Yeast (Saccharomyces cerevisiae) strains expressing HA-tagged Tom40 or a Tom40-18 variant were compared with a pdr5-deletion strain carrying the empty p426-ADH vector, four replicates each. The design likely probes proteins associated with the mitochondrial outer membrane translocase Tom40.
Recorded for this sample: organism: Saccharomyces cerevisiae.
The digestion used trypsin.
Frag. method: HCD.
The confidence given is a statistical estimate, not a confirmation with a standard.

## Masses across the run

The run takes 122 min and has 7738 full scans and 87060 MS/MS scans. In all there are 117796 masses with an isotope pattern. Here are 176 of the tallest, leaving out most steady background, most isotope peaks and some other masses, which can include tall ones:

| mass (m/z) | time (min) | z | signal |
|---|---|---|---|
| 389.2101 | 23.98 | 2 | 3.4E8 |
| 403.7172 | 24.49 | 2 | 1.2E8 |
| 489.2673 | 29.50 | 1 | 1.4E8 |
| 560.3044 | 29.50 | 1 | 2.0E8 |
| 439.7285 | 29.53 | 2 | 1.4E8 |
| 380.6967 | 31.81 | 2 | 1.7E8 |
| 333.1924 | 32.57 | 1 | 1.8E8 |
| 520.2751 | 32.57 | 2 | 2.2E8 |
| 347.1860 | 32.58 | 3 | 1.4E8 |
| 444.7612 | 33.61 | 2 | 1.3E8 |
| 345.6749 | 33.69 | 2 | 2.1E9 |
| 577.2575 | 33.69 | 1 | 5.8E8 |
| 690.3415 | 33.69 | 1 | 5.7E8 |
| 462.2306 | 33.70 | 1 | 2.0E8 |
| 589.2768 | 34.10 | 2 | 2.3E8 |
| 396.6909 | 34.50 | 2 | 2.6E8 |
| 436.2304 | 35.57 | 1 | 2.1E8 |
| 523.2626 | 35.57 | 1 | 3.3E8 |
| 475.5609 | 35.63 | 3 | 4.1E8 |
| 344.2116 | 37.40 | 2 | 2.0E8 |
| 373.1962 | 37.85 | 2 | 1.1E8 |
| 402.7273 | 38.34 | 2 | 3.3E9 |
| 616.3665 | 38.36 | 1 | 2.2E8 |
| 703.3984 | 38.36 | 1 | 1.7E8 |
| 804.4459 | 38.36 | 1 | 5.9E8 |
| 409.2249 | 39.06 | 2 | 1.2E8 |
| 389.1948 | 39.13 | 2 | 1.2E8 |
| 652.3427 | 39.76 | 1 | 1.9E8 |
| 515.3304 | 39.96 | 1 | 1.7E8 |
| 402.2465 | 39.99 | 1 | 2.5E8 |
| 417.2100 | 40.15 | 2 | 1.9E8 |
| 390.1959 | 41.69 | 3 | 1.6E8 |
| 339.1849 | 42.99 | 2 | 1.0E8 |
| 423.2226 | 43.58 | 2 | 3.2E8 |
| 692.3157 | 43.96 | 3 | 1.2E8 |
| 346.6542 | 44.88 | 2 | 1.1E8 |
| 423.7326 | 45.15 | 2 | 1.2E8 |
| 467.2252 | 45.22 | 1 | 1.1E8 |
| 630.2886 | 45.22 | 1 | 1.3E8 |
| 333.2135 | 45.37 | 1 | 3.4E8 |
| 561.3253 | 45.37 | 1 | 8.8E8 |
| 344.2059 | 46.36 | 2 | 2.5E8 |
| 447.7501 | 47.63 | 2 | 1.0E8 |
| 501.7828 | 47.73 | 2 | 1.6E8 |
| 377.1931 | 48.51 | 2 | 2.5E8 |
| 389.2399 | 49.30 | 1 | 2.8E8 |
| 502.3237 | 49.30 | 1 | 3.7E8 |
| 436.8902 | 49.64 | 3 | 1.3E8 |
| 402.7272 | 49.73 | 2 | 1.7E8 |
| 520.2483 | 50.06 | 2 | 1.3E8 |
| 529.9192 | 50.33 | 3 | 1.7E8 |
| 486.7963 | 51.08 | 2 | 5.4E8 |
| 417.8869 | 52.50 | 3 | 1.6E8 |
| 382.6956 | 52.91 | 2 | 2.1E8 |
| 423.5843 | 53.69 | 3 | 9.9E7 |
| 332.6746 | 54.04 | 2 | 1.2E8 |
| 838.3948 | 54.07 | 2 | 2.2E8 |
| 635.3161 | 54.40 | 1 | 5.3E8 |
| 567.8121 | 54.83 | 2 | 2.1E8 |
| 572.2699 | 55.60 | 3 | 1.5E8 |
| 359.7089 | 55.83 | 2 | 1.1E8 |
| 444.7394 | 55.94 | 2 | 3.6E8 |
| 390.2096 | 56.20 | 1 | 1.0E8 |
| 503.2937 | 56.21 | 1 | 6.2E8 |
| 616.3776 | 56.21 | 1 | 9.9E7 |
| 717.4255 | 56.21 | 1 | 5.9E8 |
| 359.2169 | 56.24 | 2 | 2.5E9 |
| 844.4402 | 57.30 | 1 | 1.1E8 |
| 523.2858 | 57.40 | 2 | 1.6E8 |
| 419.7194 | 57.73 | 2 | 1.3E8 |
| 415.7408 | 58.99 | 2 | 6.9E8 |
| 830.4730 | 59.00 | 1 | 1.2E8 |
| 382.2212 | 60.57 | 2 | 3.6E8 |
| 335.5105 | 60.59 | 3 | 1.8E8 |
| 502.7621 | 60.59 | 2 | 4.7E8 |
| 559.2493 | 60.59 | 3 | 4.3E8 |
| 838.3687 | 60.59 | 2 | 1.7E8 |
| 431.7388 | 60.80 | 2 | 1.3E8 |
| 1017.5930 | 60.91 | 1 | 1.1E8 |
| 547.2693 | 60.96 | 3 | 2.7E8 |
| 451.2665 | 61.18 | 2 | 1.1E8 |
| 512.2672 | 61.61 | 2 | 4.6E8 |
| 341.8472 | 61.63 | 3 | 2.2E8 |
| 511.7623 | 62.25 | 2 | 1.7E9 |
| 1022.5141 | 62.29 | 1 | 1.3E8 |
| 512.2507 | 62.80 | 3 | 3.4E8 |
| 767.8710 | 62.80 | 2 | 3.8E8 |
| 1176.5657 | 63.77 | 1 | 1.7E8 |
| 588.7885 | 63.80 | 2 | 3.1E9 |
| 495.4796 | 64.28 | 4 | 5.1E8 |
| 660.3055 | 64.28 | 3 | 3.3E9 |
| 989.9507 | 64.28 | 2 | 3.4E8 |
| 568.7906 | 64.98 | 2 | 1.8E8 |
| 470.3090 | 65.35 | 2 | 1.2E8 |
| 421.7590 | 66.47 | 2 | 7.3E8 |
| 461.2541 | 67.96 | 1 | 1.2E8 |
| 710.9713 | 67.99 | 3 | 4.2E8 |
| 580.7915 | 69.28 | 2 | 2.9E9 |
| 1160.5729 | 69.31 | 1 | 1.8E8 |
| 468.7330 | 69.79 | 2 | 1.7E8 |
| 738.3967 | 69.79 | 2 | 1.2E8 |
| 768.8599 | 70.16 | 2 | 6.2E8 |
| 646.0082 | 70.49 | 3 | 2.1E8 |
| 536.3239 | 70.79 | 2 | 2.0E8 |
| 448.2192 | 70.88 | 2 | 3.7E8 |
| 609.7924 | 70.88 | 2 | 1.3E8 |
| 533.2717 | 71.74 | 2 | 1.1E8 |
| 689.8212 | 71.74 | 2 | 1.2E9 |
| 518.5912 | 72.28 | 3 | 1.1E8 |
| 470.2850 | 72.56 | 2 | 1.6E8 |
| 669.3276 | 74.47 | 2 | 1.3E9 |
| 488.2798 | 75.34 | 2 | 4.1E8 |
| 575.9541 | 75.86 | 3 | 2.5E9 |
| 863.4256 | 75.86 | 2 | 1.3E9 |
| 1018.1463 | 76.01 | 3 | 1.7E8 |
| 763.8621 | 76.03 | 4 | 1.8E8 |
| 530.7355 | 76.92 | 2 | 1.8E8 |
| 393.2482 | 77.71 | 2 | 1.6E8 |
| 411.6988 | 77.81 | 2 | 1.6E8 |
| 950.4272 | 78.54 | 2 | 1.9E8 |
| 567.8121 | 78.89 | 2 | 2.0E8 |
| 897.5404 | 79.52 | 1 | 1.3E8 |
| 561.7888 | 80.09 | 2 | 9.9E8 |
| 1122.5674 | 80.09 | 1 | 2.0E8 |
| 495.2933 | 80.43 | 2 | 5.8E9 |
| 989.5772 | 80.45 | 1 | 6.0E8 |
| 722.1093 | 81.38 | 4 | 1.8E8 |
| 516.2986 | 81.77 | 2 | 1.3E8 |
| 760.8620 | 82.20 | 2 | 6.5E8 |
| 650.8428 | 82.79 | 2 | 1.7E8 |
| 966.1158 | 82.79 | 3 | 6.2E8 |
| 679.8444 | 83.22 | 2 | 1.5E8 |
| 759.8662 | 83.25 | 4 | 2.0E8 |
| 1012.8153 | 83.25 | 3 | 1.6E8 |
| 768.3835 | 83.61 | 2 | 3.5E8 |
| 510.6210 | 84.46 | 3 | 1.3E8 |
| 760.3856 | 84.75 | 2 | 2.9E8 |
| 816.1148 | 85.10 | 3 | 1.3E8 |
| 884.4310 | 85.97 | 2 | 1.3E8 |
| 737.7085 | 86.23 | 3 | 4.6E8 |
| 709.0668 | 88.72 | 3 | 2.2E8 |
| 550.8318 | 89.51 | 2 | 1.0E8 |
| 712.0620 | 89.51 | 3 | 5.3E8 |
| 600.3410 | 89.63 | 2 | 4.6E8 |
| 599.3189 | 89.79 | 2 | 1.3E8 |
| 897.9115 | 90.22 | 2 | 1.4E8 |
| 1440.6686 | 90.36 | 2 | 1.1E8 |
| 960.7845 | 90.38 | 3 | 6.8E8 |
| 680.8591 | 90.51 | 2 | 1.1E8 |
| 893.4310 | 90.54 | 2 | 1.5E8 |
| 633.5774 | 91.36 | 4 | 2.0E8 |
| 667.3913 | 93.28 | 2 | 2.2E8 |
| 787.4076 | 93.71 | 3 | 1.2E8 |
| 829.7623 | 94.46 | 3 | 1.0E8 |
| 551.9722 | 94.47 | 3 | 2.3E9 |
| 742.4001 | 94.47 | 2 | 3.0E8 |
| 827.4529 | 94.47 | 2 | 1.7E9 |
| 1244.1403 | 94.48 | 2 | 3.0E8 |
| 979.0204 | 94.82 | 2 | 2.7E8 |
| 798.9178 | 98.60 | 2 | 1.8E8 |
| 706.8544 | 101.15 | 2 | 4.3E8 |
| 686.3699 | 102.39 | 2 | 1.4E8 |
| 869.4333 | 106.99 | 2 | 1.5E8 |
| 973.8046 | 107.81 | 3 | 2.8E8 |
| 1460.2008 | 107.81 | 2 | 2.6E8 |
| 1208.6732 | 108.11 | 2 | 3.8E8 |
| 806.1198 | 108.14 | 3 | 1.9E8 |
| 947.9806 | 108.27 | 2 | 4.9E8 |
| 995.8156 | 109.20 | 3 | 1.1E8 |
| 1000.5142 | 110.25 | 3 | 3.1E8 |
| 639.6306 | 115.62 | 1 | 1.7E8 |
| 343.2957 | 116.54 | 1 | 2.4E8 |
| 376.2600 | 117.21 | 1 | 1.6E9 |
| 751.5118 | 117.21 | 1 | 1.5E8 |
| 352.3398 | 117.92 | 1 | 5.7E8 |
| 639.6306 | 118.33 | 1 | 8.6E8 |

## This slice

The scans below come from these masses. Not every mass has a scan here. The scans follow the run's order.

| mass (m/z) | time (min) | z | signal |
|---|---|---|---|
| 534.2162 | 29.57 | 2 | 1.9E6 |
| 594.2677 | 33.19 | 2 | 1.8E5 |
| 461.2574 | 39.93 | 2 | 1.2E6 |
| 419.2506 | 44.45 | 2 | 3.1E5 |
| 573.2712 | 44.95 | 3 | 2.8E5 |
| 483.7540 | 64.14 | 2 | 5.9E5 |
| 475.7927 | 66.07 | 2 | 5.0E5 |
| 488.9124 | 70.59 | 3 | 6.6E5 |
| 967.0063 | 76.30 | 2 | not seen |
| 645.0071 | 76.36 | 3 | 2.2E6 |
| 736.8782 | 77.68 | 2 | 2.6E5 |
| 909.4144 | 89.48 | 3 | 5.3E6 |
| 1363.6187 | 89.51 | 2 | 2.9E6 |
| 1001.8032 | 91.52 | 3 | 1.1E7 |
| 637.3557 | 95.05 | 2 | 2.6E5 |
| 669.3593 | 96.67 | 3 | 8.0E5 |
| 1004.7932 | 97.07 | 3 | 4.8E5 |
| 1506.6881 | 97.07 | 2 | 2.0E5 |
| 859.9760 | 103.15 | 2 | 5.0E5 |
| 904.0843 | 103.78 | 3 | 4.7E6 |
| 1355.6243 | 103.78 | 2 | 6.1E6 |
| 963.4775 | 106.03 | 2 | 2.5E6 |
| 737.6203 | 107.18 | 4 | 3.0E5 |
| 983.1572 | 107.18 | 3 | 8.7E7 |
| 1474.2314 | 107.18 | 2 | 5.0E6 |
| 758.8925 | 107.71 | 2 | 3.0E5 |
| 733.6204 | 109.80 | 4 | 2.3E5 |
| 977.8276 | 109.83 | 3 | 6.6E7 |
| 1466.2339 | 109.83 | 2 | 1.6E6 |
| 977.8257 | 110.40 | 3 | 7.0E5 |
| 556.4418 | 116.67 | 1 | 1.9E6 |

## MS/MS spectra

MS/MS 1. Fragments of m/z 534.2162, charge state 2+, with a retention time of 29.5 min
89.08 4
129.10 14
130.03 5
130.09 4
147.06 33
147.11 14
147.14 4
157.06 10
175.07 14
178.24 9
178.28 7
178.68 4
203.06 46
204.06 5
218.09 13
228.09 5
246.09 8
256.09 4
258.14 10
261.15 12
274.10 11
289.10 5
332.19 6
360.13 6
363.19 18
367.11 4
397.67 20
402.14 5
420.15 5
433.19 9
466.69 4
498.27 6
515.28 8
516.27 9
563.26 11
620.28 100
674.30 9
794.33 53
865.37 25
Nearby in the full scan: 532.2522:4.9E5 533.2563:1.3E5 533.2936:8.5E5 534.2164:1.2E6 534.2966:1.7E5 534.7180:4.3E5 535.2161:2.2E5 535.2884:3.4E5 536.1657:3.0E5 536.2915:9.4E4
Interpreted peaks: 147.11 y1, 261.15 y2, 332.19 y3, 563.26 y5, 620.28 y6, 794.33 y7, 397.67 y7++, 865.37 y8, 433.19 y8++, 203.06 b2, 274.10 b3, 129.10 y1-H2O, 130.09 y1-NH3, 256.09 b3-H2O, 175.07 a2, 360.13 int C[+71.0371]AN
Potential peptides:
1) SDAC[+71.0371]GGC[+71.0371]ANK - 90%

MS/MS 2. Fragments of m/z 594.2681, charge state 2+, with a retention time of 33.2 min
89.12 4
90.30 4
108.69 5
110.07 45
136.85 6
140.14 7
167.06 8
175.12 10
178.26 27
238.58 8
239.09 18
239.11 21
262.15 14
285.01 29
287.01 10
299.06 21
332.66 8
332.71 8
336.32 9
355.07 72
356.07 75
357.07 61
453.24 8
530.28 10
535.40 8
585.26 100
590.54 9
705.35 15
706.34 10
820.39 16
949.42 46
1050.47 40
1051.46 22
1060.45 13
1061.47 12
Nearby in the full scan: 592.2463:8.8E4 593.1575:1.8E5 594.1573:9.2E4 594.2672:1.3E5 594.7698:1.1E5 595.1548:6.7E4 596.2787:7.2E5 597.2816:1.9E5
Interpreted peaks: 175.12 y1, 262.15 y2, 705.35 y6, 820.39 y7, 949.42 y8, 1050.47 y9, 239.11 b2, 585.26 p-H2O++, 110.07 imm(H)
Potential peptides:
1) HTEDTVNESR - 99%

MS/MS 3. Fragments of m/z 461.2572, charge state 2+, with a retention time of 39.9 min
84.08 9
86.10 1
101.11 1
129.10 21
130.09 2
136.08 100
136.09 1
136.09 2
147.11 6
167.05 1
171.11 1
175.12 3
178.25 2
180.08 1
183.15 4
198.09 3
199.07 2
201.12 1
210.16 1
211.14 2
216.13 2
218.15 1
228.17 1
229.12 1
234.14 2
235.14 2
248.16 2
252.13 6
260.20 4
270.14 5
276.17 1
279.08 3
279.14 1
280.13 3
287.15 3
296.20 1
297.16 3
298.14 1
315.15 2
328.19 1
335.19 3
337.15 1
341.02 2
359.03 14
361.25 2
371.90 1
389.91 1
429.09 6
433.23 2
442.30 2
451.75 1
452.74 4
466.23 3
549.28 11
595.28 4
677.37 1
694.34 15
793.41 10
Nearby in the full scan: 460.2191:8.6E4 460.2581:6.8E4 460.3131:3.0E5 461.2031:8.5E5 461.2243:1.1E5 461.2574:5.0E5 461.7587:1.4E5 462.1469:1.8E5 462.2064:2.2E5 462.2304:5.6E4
Interpreted peaks: 147.11 y1, 248.16 y2, 335.19 y3, 466.23 y4, 595.28 y5, 298.14 y5++, 694.34 y6, 793.41 y7, 228.17 b2, 129.10 y1-H2O, 130.09 y1-NH3, 210.16 b2-H2O, 211.14 b2-NH3, 101.11 a1, 452.74 p-NH3++, 84.08 imm(K-NH3)
Potential peptides:
1) KVVEMSTK - 99%

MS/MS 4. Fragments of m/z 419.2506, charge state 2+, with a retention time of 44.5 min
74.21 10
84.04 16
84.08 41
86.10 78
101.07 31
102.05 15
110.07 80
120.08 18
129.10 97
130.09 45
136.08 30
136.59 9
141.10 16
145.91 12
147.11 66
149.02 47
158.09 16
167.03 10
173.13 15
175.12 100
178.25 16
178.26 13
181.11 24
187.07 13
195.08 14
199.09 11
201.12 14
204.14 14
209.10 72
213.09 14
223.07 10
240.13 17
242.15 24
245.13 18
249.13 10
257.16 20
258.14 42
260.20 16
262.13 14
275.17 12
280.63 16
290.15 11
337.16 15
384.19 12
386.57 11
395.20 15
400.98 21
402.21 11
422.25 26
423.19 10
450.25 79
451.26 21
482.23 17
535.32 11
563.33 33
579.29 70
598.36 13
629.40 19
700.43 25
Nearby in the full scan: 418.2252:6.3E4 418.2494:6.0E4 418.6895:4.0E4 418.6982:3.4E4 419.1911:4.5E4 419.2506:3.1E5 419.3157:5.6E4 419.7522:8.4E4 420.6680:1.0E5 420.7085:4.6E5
Interpreted peaks: 147.11 y1, 275.17 y2, 629.40 y6, 700.43 y7, 209.10 b2, 337.16 b4, 450.25 b5, 563.33 b6, 129.10 y1-H2O, 130.09 y1-NH3, 257.16 y2-H2O, 258.14 y2-NH3, 262.13 b3-H2O, 181.11 a2, 422.25 a5, 242.15 int AGI, 84.04 imm(Q-NH3), 84.08 imm(K-NH3), 86.10 imm(L/I), 101.07 imm(Q), 110.07 imm(H)
Potential peptides:
1) HAAGILQK - 99%

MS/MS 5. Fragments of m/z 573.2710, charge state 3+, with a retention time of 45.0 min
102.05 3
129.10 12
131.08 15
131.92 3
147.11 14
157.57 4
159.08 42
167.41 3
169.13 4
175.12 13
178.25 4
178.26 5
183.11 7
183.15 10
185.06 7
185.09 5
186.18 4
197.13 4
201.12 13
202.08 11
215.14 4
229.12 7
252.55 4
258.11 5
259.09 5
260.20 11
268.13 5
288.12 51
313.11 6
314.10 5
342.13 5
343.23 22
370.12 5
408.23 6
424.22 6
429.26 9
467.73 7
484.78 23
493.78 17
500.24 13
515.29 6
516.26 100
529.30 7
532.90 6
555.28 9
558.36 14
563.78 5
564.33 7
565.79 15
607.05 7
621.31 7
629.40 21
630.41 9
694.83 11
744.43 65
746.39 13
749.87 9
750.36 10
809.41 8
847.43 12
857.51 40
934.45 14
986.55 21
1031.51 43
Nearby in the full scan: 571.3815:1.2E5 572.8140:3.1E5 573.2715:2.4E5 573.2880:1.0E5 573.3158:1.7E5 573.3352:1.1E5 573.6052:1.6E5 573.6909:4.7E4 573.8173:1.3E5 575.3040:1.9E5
Interpreted peaks: 175.12 y1, 847.43 y7, 424.22 y7++, 934.45 y8, 467.73 y8++, 1031.51 y9, 516.26 y9++, 565.79 y10++, 694.83 y12++, 202.08 b2, 621.31 y11-H2O++, 749.87 y13-H2O++, 750.36 y13-NH3++, 185.06 b2-NH3, 313.11 b3-NH3, 288.12 int TGE, 102.05 imm(E)
Potential peptides:
1) SNQEEVPSTGEEQKR - 99%

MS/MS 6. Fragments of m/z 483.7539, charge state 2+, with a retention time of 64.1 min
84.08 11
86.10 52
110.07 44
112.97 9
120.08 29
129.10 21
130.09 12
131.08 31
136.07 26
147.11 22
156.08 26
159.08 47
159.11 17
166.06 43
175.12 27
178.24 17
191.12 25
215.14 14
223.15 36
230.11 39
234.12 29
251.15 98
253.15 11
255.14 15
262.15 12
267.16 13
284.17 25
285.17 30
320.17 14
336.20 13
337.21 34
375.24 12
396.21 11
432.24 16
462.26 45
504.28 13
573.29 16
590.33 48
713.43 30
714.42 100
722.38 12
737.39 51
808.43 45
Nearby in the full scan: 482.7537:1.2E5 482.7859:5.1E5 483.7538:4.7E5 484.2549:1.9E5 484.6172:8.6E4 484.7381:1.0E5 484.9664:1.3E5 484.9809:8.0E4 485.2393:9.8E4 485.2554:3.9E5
Interpreted peaks: 175.12 y1, 262.15 y2, 375.24 y3, 462.26 y4, 590.33 y5, 737.39 y6, 808.43 y7, 159.08 b2, 230.11 b3, 573.29 y5-NH3, 131.08 a2, 86.10 imm(L/I), 120.08 imm(F)
Potential peptides:
1) SAAFQSLSR - 99%

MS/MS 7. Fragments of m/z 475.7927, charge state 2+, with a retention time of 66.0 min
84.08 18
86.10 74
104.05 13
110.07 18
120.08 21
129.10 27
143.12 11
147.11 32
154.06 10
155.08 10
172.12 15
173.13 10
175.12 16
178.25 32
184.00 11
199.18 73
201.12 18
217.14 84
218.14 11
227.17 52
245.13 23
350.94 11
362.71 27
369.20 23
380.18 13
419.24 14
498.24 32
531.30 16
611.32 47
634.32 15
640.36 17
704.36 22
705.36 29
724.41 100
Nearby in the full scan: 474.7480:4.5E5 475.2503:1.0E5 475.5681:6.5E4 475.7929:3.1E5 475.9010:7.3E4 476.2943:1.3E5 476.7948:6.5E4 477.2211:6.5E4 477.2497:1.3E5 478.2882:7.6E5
Interpreted peaks: 175.12 y1, 369.20 y3, 498.24 y4, 611.32 y5, 724.41 y6, 362.71 y6++, 419.24 y7++, 227.17 b2, 199.18 a2, 86.10 imm(L/I), 110.07 imm(H)
Potential peptides:
1) IILLEHGR - 99%

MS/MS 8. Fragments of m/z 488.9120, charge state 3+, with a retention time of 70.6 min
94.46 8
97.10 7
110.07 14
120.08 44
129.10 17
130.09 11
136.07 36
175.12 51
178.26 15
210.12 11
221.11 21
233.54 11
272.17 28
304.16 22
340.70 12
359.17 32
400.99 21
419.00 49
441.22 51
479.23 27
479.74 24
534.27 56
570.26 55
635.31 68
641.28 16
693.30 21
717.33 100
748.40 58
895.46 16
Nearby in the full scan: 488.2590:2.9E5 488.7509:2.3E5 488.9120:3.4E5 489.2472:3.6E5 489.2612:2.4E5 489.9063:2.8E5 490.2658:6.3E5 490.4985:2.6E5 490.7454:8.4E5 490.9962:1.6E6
Interpreted peaks: 175.12 y1, 304.16 y2, 441.22 y3, 221.11 y3++, 570.26 y4, 717.33 y5, 359.17 y5++, 210.12 b3++, 534.27 b4, 635.31 b5, 748.40 b6, 895.46 b7, 110.07 imm(H), 120.08 imm(F), 136.07 imm(Y)
Potential peptides:
1) RYVDTLFEHER - 99%

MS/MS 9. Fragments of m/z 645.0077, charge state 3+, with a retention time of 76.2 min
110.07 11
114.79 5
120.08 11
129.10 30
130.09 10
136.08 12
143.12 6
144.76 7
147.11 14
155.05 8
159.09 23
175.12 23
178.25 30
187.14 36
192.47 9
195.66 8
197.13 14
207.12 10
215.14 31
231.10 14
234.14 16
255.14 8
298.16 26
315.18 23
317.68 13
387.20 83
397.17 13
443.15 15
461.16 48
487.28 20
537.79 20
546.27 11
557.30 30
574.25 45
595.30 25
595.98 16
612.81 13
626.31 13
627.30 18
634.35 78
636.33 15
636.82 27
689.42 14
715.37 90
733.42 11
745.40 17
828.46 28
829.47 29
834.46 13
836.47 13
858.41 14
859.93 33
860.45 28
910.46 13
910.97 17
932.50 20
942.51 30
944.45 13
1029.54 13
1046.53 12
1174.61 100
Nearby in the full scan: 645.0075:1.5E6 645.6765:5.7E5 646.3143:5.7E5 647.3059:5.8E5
Interpreted peaks: 147.11 y1, 634.35 y5, 317.68 y5++, 733.42 y6, 1174.61 y10, 859.93 y14++, 910.46 y15++, 215.14 b2, 129.10 y1-H2O, 130.09 y1-NH3, 197.13 b2-H2O, 187.14 a2, 136.08 imm(Y), 159.09 imm(W), 910.97 y15++ M+1
Potential peptides:
1) LTTEWKPESQVPQYVK - 90%

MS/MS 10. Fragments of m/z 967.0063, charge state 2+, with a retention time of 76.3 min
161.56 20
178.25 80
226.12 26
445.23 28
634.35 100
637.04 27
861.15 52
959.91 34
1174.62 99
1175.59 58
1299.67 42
Interpreted peaks: 634.35 y5, 1174.62 y10, 445.23 b4, 1299.67 b11, 226.12 int PQ
Potential peptides:
1) LTTEWKPESQVPQYVK - 60%

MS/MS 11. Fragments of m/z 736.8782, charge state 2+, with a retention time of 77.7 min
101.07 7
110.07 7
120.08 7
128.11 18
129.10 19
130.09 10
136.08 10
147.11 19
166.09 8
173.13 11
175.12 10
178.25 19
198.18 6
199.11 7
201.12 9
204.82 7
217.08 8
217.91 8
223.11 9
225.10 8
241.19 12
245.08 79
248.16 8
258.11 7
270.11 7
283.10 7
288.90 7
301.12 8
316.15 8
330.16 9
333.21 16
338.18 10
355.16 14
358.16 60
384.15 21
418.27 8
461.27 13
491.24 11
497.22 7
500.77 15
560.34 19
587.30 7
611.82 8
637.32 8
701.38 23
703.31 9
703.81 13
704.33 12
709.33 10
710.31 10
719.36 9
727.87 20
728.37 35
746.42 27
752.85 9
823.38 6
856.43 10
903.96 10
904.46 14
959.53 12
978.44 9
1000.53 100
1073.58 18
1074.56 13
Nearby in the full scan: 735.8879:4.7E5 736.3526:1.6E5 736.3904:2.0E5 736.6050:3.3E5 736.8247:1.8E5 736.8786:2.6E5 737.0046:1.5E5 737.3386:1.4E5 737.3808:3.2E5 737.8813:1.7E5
Interpreted peaks: 147.11 y1, 333.21 y3, 461.27 y4, 560.34 y5, 746.42 y6, 959.53 y8, 1073.58 y9, 301.12 b3, 129.10 y1-H2O, 130.09 y1-NH3, 283.10 b3-H2O, 709.33 b7-H2O, 710.31 b7-NH3, 101.07 a1, 727.87 p-H2O++, 728.37 p-NH3++
Potential peptides:
1) QGDVNNVWVQSVK - 99%

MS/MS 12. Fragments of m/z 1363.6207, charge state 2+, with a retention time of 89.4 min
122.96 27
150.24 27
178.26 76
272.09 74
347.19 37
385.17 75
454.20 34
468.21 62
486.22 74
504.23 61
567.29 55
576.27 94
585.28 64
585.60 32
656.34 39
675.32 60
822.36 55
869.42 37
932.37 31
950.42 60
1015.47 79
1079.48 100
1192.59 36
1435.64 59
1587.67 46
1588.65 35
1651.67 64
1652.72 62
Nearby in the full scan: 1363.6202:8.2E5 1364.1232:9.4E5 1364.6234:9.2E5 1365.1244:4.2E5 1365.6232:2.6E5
Interpreted peaks: 347.19 y3, 576.27 y5, 675.32 y6, 822.36 y7, 950.42 y8, 1079.48 y9, 1435.64 y12, 504.23 b5, 1015.47 y9-CH4SO, 272.09 b3-H2O, 385.17 b4-H2O, 486.22 b5-H2O, 585.28 b6-H2O
Potential peptides:
1) DSSITVAGSSGLSENEIEQM[Oxidation]VNDAEK - 90%

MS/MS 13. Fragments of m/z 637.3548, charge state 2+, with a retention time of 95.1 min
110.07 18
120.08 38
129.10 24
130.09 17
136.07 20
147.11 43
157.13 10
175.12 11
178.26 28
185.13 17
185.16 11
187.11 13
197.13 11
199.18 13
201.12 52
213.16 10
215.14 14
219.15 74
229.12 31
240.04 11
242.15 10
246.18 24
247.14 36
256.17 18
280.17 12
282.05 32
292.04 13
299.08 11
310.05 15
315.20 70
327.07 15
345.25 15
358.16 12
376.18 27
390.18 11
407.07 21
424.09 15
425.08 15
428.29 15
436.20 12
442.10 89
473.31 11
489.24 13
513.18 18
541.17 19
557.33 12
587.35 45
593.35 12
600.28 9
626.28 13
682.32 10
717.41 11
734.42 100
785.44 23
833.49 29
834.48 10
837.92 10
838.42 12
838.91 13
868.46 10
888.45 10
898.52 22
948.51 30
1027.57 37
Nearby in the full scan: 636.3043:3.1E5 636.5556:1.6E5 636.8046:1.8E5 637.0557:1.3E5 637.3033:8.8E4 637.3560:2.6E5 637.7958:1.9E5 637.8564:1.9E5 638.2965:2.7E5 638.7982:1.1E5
Interpreted peaks: 147.11 y1, 315.20 y3, 428.29 y4, 557.33 y5, 785.44 y7, 898.52 y8, 1027.57 y9, 247.14 b2, 376.18 b3, 129.10 y1-H2O, 130.09 y1-NH3, 201.12 y2-NH3, 219.15 a2, 358.16 int ELD, 120.08 imm(F)
Potential peptides:
1) FVELDIEIPAK - 99%

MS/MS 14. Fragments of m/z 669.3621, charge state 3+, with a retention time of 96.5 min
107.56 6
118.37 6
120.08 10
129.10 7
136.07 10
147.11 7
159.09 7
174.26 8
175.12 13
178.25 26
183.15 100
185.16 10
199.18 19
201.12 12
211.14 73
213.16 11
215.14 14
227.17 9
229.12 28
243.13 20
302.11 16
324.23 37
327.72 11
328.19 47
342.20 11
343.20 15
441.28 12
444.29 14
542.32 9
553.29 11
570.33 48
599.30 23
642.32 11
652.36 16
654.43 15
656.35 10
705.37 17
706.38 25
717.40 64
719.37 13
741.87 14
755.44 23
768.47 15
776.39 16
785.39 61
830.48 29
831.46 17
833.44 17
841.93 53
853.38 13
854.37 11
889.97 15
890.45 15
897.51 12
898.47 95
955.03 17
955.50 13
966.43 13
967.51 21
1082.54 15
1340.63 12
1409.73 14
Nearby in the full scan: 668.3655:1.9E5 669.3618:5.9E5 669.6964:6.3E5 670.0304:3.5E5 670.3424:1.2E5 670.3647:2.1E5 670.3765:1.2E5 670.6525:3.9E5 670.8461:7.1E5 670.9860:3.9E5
Interpreted peaks: 175.12 y1, 570.33 y5, 717.40 y6, 741.87 y13++, 785.39 y14++, 841.93 y15++, 898.47 y16++, 211.14 b2, 324.23 b3, 183.15 a2, 201.12 int IS, 120.08 imm(F)
Potential peptides:
1) PILISAAEEDHIFPANLR - 90%

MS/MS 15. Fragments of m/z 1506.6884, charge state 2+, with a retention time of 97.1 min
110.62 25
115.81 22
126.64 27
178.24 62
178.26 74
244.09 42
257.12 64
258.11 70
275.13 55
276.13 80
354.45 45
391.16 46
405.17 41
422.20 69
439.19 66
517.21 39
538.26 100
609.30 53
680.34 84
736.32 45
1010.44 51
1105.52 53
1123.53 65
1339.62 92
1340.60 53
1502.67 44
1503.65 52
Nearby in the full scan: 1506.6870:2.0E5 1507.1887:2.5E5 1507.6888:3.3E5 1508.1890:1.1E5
Interpreted peaks: 275.13 y2, 422.20 y3, 736.32 y6, 439.19 b4, 538.26 b5, 609.30 b6, 680.34 b7, 1010.44 b10, 1123.53 b11, 1339.62 b13, 1502.67 b14, 257.12 y2-H2O, 258.11 y2-NH3, 405.17 y3-NH3, 1105.52 b11-H2O, 276.13 int FQ
Potential peptides:
1) VSDHVAANDTITDYGNQAIQYANEFQQ - 90%

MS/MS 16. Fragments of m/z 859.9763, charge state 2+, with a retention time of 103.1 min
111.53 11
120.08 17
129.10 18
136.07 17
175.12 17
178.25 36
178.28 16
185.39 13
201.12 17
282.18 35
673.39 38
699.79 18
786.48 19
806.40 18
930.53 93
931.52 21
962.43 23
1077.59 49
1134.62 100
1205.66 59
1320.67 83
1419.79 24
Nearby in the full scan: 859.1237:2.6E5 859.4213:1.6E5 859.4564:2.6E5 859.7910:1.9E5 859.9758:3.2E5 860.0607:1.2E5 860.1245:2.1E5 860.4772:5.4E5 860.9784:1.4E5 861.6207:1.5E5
Interpreted peaks: 175.12 y1, 673.39 y6, 786.48 y7, 930.53 y9, 1077.59 y10, 1134.62 y11, 1205.66 y12, 1320.67 y13, 282.18 b3-H2O, 201.12 int SI, 120.08 imm(F)
Potential peptides:
1) VSIVDAGFGSISVLQAR - 99%

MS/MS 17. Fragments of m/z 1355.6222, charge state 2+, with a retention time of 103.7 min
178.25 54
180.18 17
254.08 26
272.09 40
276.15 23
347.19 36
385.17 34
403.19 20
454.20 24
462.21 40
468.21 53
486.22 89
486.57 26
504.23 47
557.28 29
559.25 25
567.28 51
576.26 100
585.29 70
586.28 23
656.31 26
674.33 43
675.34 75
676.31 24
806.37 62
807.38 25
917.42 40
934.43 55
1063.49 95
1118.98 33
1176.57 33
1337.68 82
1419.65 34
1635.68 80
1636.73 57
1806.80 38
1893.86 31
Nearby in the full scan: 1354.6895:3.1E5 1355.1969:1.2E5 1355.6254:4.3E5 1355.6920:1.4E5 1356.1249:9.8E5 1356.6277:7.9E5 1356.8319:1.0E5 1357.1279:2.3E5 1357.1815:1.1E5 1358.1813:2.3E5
Against scan 12, the neutral mass is about 16.00 Da lighter. Shared peaks include scan 12's b5, y3, y5 and y6. Shifted by that mass: that scan's y7 to 806.37, y8 to 934.43, y9 to 1063.49, y12 to 1419.65.
Interpreted peaks: 347.19 y3, 462.21 y4, 576.26 y5, 675.34 y6, 806.37 y7, 934.43 y8, 1063.49 y9, 1176.57 y10, 1419.65 y12, 403.19 b4, 504.23 b5, 674.33 b7, 272.09 b3-H2O, 385.17 b4-H2O, 486.22 b5-H2O, 585.29 b6-H2O, 656.31 b7-H2O
Potential peptides:
1) DSSITVAGSSGLSENEIEQMVNDAEK - 90%

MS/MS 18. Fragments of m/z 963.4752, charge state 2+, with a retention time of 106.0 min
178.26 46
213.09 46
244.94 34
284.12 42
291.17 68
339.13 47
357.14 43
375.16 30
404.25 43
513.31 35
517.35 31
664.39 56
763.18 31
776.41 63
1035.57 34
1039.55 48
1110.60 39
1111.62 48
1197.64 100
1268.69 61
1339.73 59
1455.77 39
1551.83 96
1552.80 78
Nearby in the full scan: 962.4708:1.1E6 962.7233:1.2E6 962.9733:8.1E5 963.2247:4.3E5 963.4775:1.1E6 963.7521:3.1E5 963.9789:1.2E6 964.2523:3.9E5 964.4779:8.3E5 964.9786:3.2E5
Interpreted peaks: 291.17 y3, 404.25 y4, 664.39 y6, 1110.60 y10, 1197.64 y11, 1268.69 y12, 1339.73 y13, 1551.83 y15, 776.41 y15++, 375.16 b4, 357.14 b4-H2O, 284.12 int PDA
Potential peptides:
1) EGSTPDAASADFIFLIGSK - 90%

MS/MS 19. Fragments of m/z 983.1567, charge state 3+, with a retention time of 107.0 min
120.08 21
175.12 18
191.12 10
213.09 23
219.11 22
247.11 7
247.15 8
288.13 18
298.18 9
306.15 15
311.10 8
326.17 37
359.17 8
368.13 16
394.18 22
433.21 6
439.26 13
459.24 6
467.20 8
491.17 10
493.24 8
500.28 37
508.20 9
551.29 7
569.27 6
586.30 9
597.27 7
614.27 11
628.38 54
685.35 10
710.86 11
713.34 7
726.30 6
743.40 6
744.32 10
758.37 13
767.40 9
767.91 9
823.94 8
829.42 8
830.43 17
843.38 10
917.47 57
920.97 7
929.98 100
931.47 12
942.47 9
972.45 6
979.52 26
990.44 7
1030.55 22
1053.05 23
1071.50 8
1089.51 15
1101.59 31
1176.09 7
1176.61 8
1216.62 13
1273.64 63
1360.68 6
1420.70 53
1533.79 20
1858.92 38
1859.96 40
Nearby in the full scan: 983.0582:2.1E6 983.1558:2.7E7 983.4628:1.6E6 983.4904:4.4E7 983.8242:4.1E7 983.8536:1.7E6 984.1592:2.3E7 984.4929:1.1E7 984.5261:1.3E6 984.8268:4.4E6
Interpreted peaks: 175.12 y1, 500.28 y4, 628.38 y5, 743.40 y6, 830.43 y7, 917.47 y8, 459.24 y8++, 1030.55 y9, 1101.59 y10, 1216.62 y11, 1273.64 y12, 1420.70 y13, 710.86 y13++, 1533.79 y14, 767.40 y14++, 823.94 y15++, 1858.92 y17, 929.98 y17++, 979.52 y18++, 1053.05 y19++, 1176.09 y21++, 219.11 b2, 306.15 b3, 597.27 b6, 843.38 b8, 990.44 b9, 1089.51 b10, 920.97 y17-H2O++, 288.13 b3-H2O, 359.17 b4-H2O, 726.30 b7-H2O, 1071.50 b10-H2O, 191.12 a2, 569.27 a6, 213.09 int PD, 311.10 int YM[Oxidation], 326.17 int PDI, 394.18 int M[Oxidation]VF, 433.21 int LFGD, 439.26 int PDIL, 467.20 int GYM[Oxidation]V, 493.24 int M[Oxidation]VFV, 120.08 imm(F)
Potential peptides:
1) FASAGYM[Oxidation]VFVPDILFGDAISSDKPIDR - 99%

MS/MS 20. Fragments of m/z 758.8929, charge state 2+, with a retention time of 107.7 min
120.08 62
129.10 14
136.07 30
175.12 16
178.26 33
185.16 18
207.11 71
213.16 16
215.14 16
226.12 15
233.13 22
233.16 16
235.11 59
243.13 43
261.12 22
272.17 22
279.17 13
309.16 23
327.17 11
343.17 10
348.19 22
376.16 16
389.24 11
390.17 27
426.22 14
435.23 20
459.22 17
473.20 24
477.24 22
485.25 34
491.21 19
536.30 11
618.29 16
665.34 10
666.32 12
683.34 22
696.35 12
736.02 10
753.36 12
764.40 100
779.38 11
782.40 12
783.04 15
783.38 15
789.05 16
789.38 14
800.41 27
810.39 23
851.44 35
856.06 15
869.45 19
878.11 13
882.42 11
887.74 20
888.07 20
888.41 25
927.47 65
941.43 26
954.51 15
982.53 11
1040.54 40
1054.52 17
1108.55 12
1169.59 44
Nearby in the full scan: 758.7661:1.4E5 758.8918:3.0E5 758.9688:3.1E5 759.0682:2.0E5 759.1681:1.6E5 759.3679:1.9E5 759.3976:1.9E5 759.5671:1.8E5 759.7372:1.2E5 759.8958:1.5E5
Interpreted peaks: 389.24 y3, 536.30 y4, 764.40 y6, 927.47 y7, 1040.54 y8, 1169.59 y9, 235.11 b2, 348.19 b3, 477.24 b4, 129.10 y1-H2O, 459.22 b4-H2O, 207.11 a2, 618.29 int PMFLE, 120.08 imm(F), 136.07 imm(Y)
Potential peptides:
1) SFIELYPMFLEK - 99%

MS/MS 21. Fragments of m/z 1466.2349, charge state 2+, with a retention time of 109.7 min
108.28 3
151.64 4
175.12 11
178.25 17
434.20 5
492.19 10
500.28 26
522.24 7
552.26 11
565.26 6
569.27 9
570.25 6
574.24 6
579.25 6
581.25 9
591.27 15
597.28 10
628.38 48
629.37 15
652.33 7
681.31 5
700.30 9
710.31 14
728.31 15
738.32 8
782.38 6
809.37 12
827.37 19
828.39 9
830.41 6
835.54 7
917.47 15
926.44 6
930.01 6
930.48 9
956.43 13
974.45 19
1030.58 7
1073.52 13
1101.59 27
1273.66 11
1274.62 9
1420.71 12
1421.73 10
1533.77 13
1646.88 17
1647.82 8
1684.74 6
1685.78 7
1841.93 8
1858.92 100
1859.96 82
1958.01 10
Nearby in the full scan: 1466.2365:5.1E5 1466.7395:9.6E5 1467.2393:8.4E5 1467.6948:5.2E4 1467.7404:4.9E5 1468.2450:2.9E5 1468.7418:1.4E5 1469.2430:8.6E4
Compared with scan 19, the neutral mass is about 15.99 Da lighter. Recurring here: scan 19's y4, y5, y8, y10, y12, y13, y14 and y17. Moved by the same mass: that scan's b8 to 827.37, b9 to 974.45, b10 to 1073.52.
Interpreted peaks: 175.12 y1, 500.28 y4, 628.38 y5, 917.47 y8, 1101.59 y10, 1273.66 y12, 1420.71 y13, 1533.77 y14, 1646.88 y15, 1858.92 y17, 1958.01 y18, 434.20 b5, 597.28 b6, 728.31 b7, 827.37 b8, 974.45 b9, 1073.52 b10, 1841.93 y17-NH3, 579.25 b6-H2O, 809.37 b8-H2O, 956.43 b9-H2O, 569.27 a6
Potential peptides:
1) FASAGYMVFVPDILFGDAISSDKPIDR - 99%

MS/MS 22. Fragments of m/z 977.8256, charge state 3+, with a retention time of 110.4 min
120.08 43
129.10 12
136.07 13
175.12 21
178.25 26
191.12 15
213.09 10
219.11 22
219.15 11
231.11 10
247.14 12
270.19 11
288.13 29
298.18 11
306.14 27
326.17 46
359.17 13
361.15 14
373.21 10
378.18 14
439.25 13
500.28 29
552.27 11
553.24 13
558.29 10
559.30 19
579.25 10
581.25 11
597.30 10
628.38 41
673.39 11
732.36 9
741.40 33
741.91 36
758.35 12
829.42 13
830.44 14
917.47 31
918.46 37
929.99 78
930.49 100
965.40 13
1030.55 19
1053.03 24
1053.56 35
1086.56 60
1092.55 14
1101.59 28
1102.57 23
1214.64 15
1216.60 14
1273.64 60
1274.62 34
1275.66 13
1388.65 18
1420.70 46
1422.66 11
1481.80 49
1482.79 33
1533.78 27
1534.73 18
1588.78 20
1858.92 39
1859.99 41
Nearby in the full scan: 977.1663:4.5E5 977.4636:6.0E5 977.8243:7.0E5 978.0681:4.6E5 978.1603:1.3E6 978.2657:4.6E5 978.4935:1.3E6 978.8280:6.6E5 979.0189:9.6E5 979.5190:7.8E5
The same neutral mass as scan 21, at another charge. Recurring here: scan 21's y1, y4, y5, y8, y10, y12, y13 and y14.
Interpreted peaks: 175.12 y1, 500.28 y4, 628.38 y5, 830.44 y7, 917.47 y8, 1030.55 y9, 1101.59 y10, 1216.60 y11, 1273.64 y12, 1420.70 y13, 1533.78 y14, 929.99 y17++, 1102.57 y20++, 219.11 b2, 306.14 b3, 288.13 b3-H2O, 359.17 b4-H2O, 579.25 b6-H2O, 191.12 a2, 326.17 int PDI, 378.18 int MVF, 439.25 int PDIL, 120.08 imm(F), 136.07 imm(Y), 930.49 y17++ M+1
Potential peptides:
1) FASAGYMVFVPDILFGDAISSDKPIDR - 99%

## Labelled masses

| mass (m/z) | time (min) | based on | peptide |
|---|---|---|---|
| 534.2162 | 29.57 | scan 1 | SDAC[+71.0371]GGC[+71.0371]ANK |
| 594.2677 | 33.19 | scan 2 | HTEDTVNESR |
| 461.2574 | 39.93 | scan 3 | KVVEMSTK |
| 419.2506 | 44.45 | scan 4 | HAAGILQK |
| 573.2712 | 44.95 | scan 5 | SNQEEVPSTGEEQKR |
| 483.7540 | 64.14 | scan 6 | SAAFQSLSR |
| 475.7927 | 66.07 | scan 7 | IILLEHGR |
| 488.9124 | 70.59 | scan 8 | RYVDTLFEHER |
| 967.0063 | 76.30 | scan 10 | LTTEWKPESQVPQYVK (uncertain) |
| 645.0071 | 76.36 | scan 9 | LTTEWKPESQVPQYVK |
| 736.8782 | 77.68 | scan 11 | QGDVNNVWVQSVK |
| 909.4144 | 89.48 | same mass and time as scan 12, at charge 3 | DSSITVAGSSGLSENEIEQM[Oxidation]VNDAEK |
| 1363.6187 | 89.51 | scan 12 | DSSITVAGSSGLSENEIEQM[Oxidation]VNDAEK |
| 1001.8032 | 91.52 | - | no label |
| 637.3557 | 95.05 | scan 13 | FVELDIEIPAK |
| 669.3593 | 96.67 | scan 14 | PILISAAEEDHIFPANLR |
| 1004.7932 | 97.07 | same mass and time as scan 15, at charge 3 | VSDHVAANDTITDYGNQAIQYANEFQQ |
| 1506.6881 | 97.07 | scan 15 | VSDHVAANDTITDYGNQAIQYANEFQQ |
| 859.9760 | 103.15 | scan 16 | VSIVDAGFGSISVLQAR |
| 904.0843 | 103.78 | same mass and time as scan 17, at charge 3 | DSSITVAGSSGLSENEIEQMVNDAEK |
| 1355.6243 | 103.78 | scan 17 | DSSITVAGSSGLSENEIEQMVNDAEK |
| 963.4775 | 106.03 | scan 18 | EGSTPDAASADFIFLIGSK |
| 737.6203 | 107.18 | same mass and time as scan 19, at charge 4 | FASAGYM[Oxidation]VFVPDILFGDAISSDKPIDR |
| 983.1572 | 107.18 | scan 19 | FASAGYM[Oxidation]VFVPDILFGDAISSDKPIDR |
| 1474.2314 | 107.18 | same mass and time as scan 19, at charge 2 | FASAGYM[Oxidation]VFVPDILFGDAISSDKPIDR |
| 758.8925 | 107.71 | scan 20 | SFIELYPMFLEK |
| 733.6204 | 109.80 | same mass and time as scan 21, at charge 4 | FASAGYMVFVPDILFGDAISSDKPIDR |
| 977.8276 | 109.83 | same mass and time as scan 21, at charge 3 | FASAGYMVFVPDILFGDAISSDKPIDR |
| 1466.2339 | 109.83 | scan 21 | FASAGYMVFVPDILFGDAISSDKPIDR |
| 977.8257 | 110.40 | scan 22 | FASAGYMVFVPDILFGDAISSDKPIDR |
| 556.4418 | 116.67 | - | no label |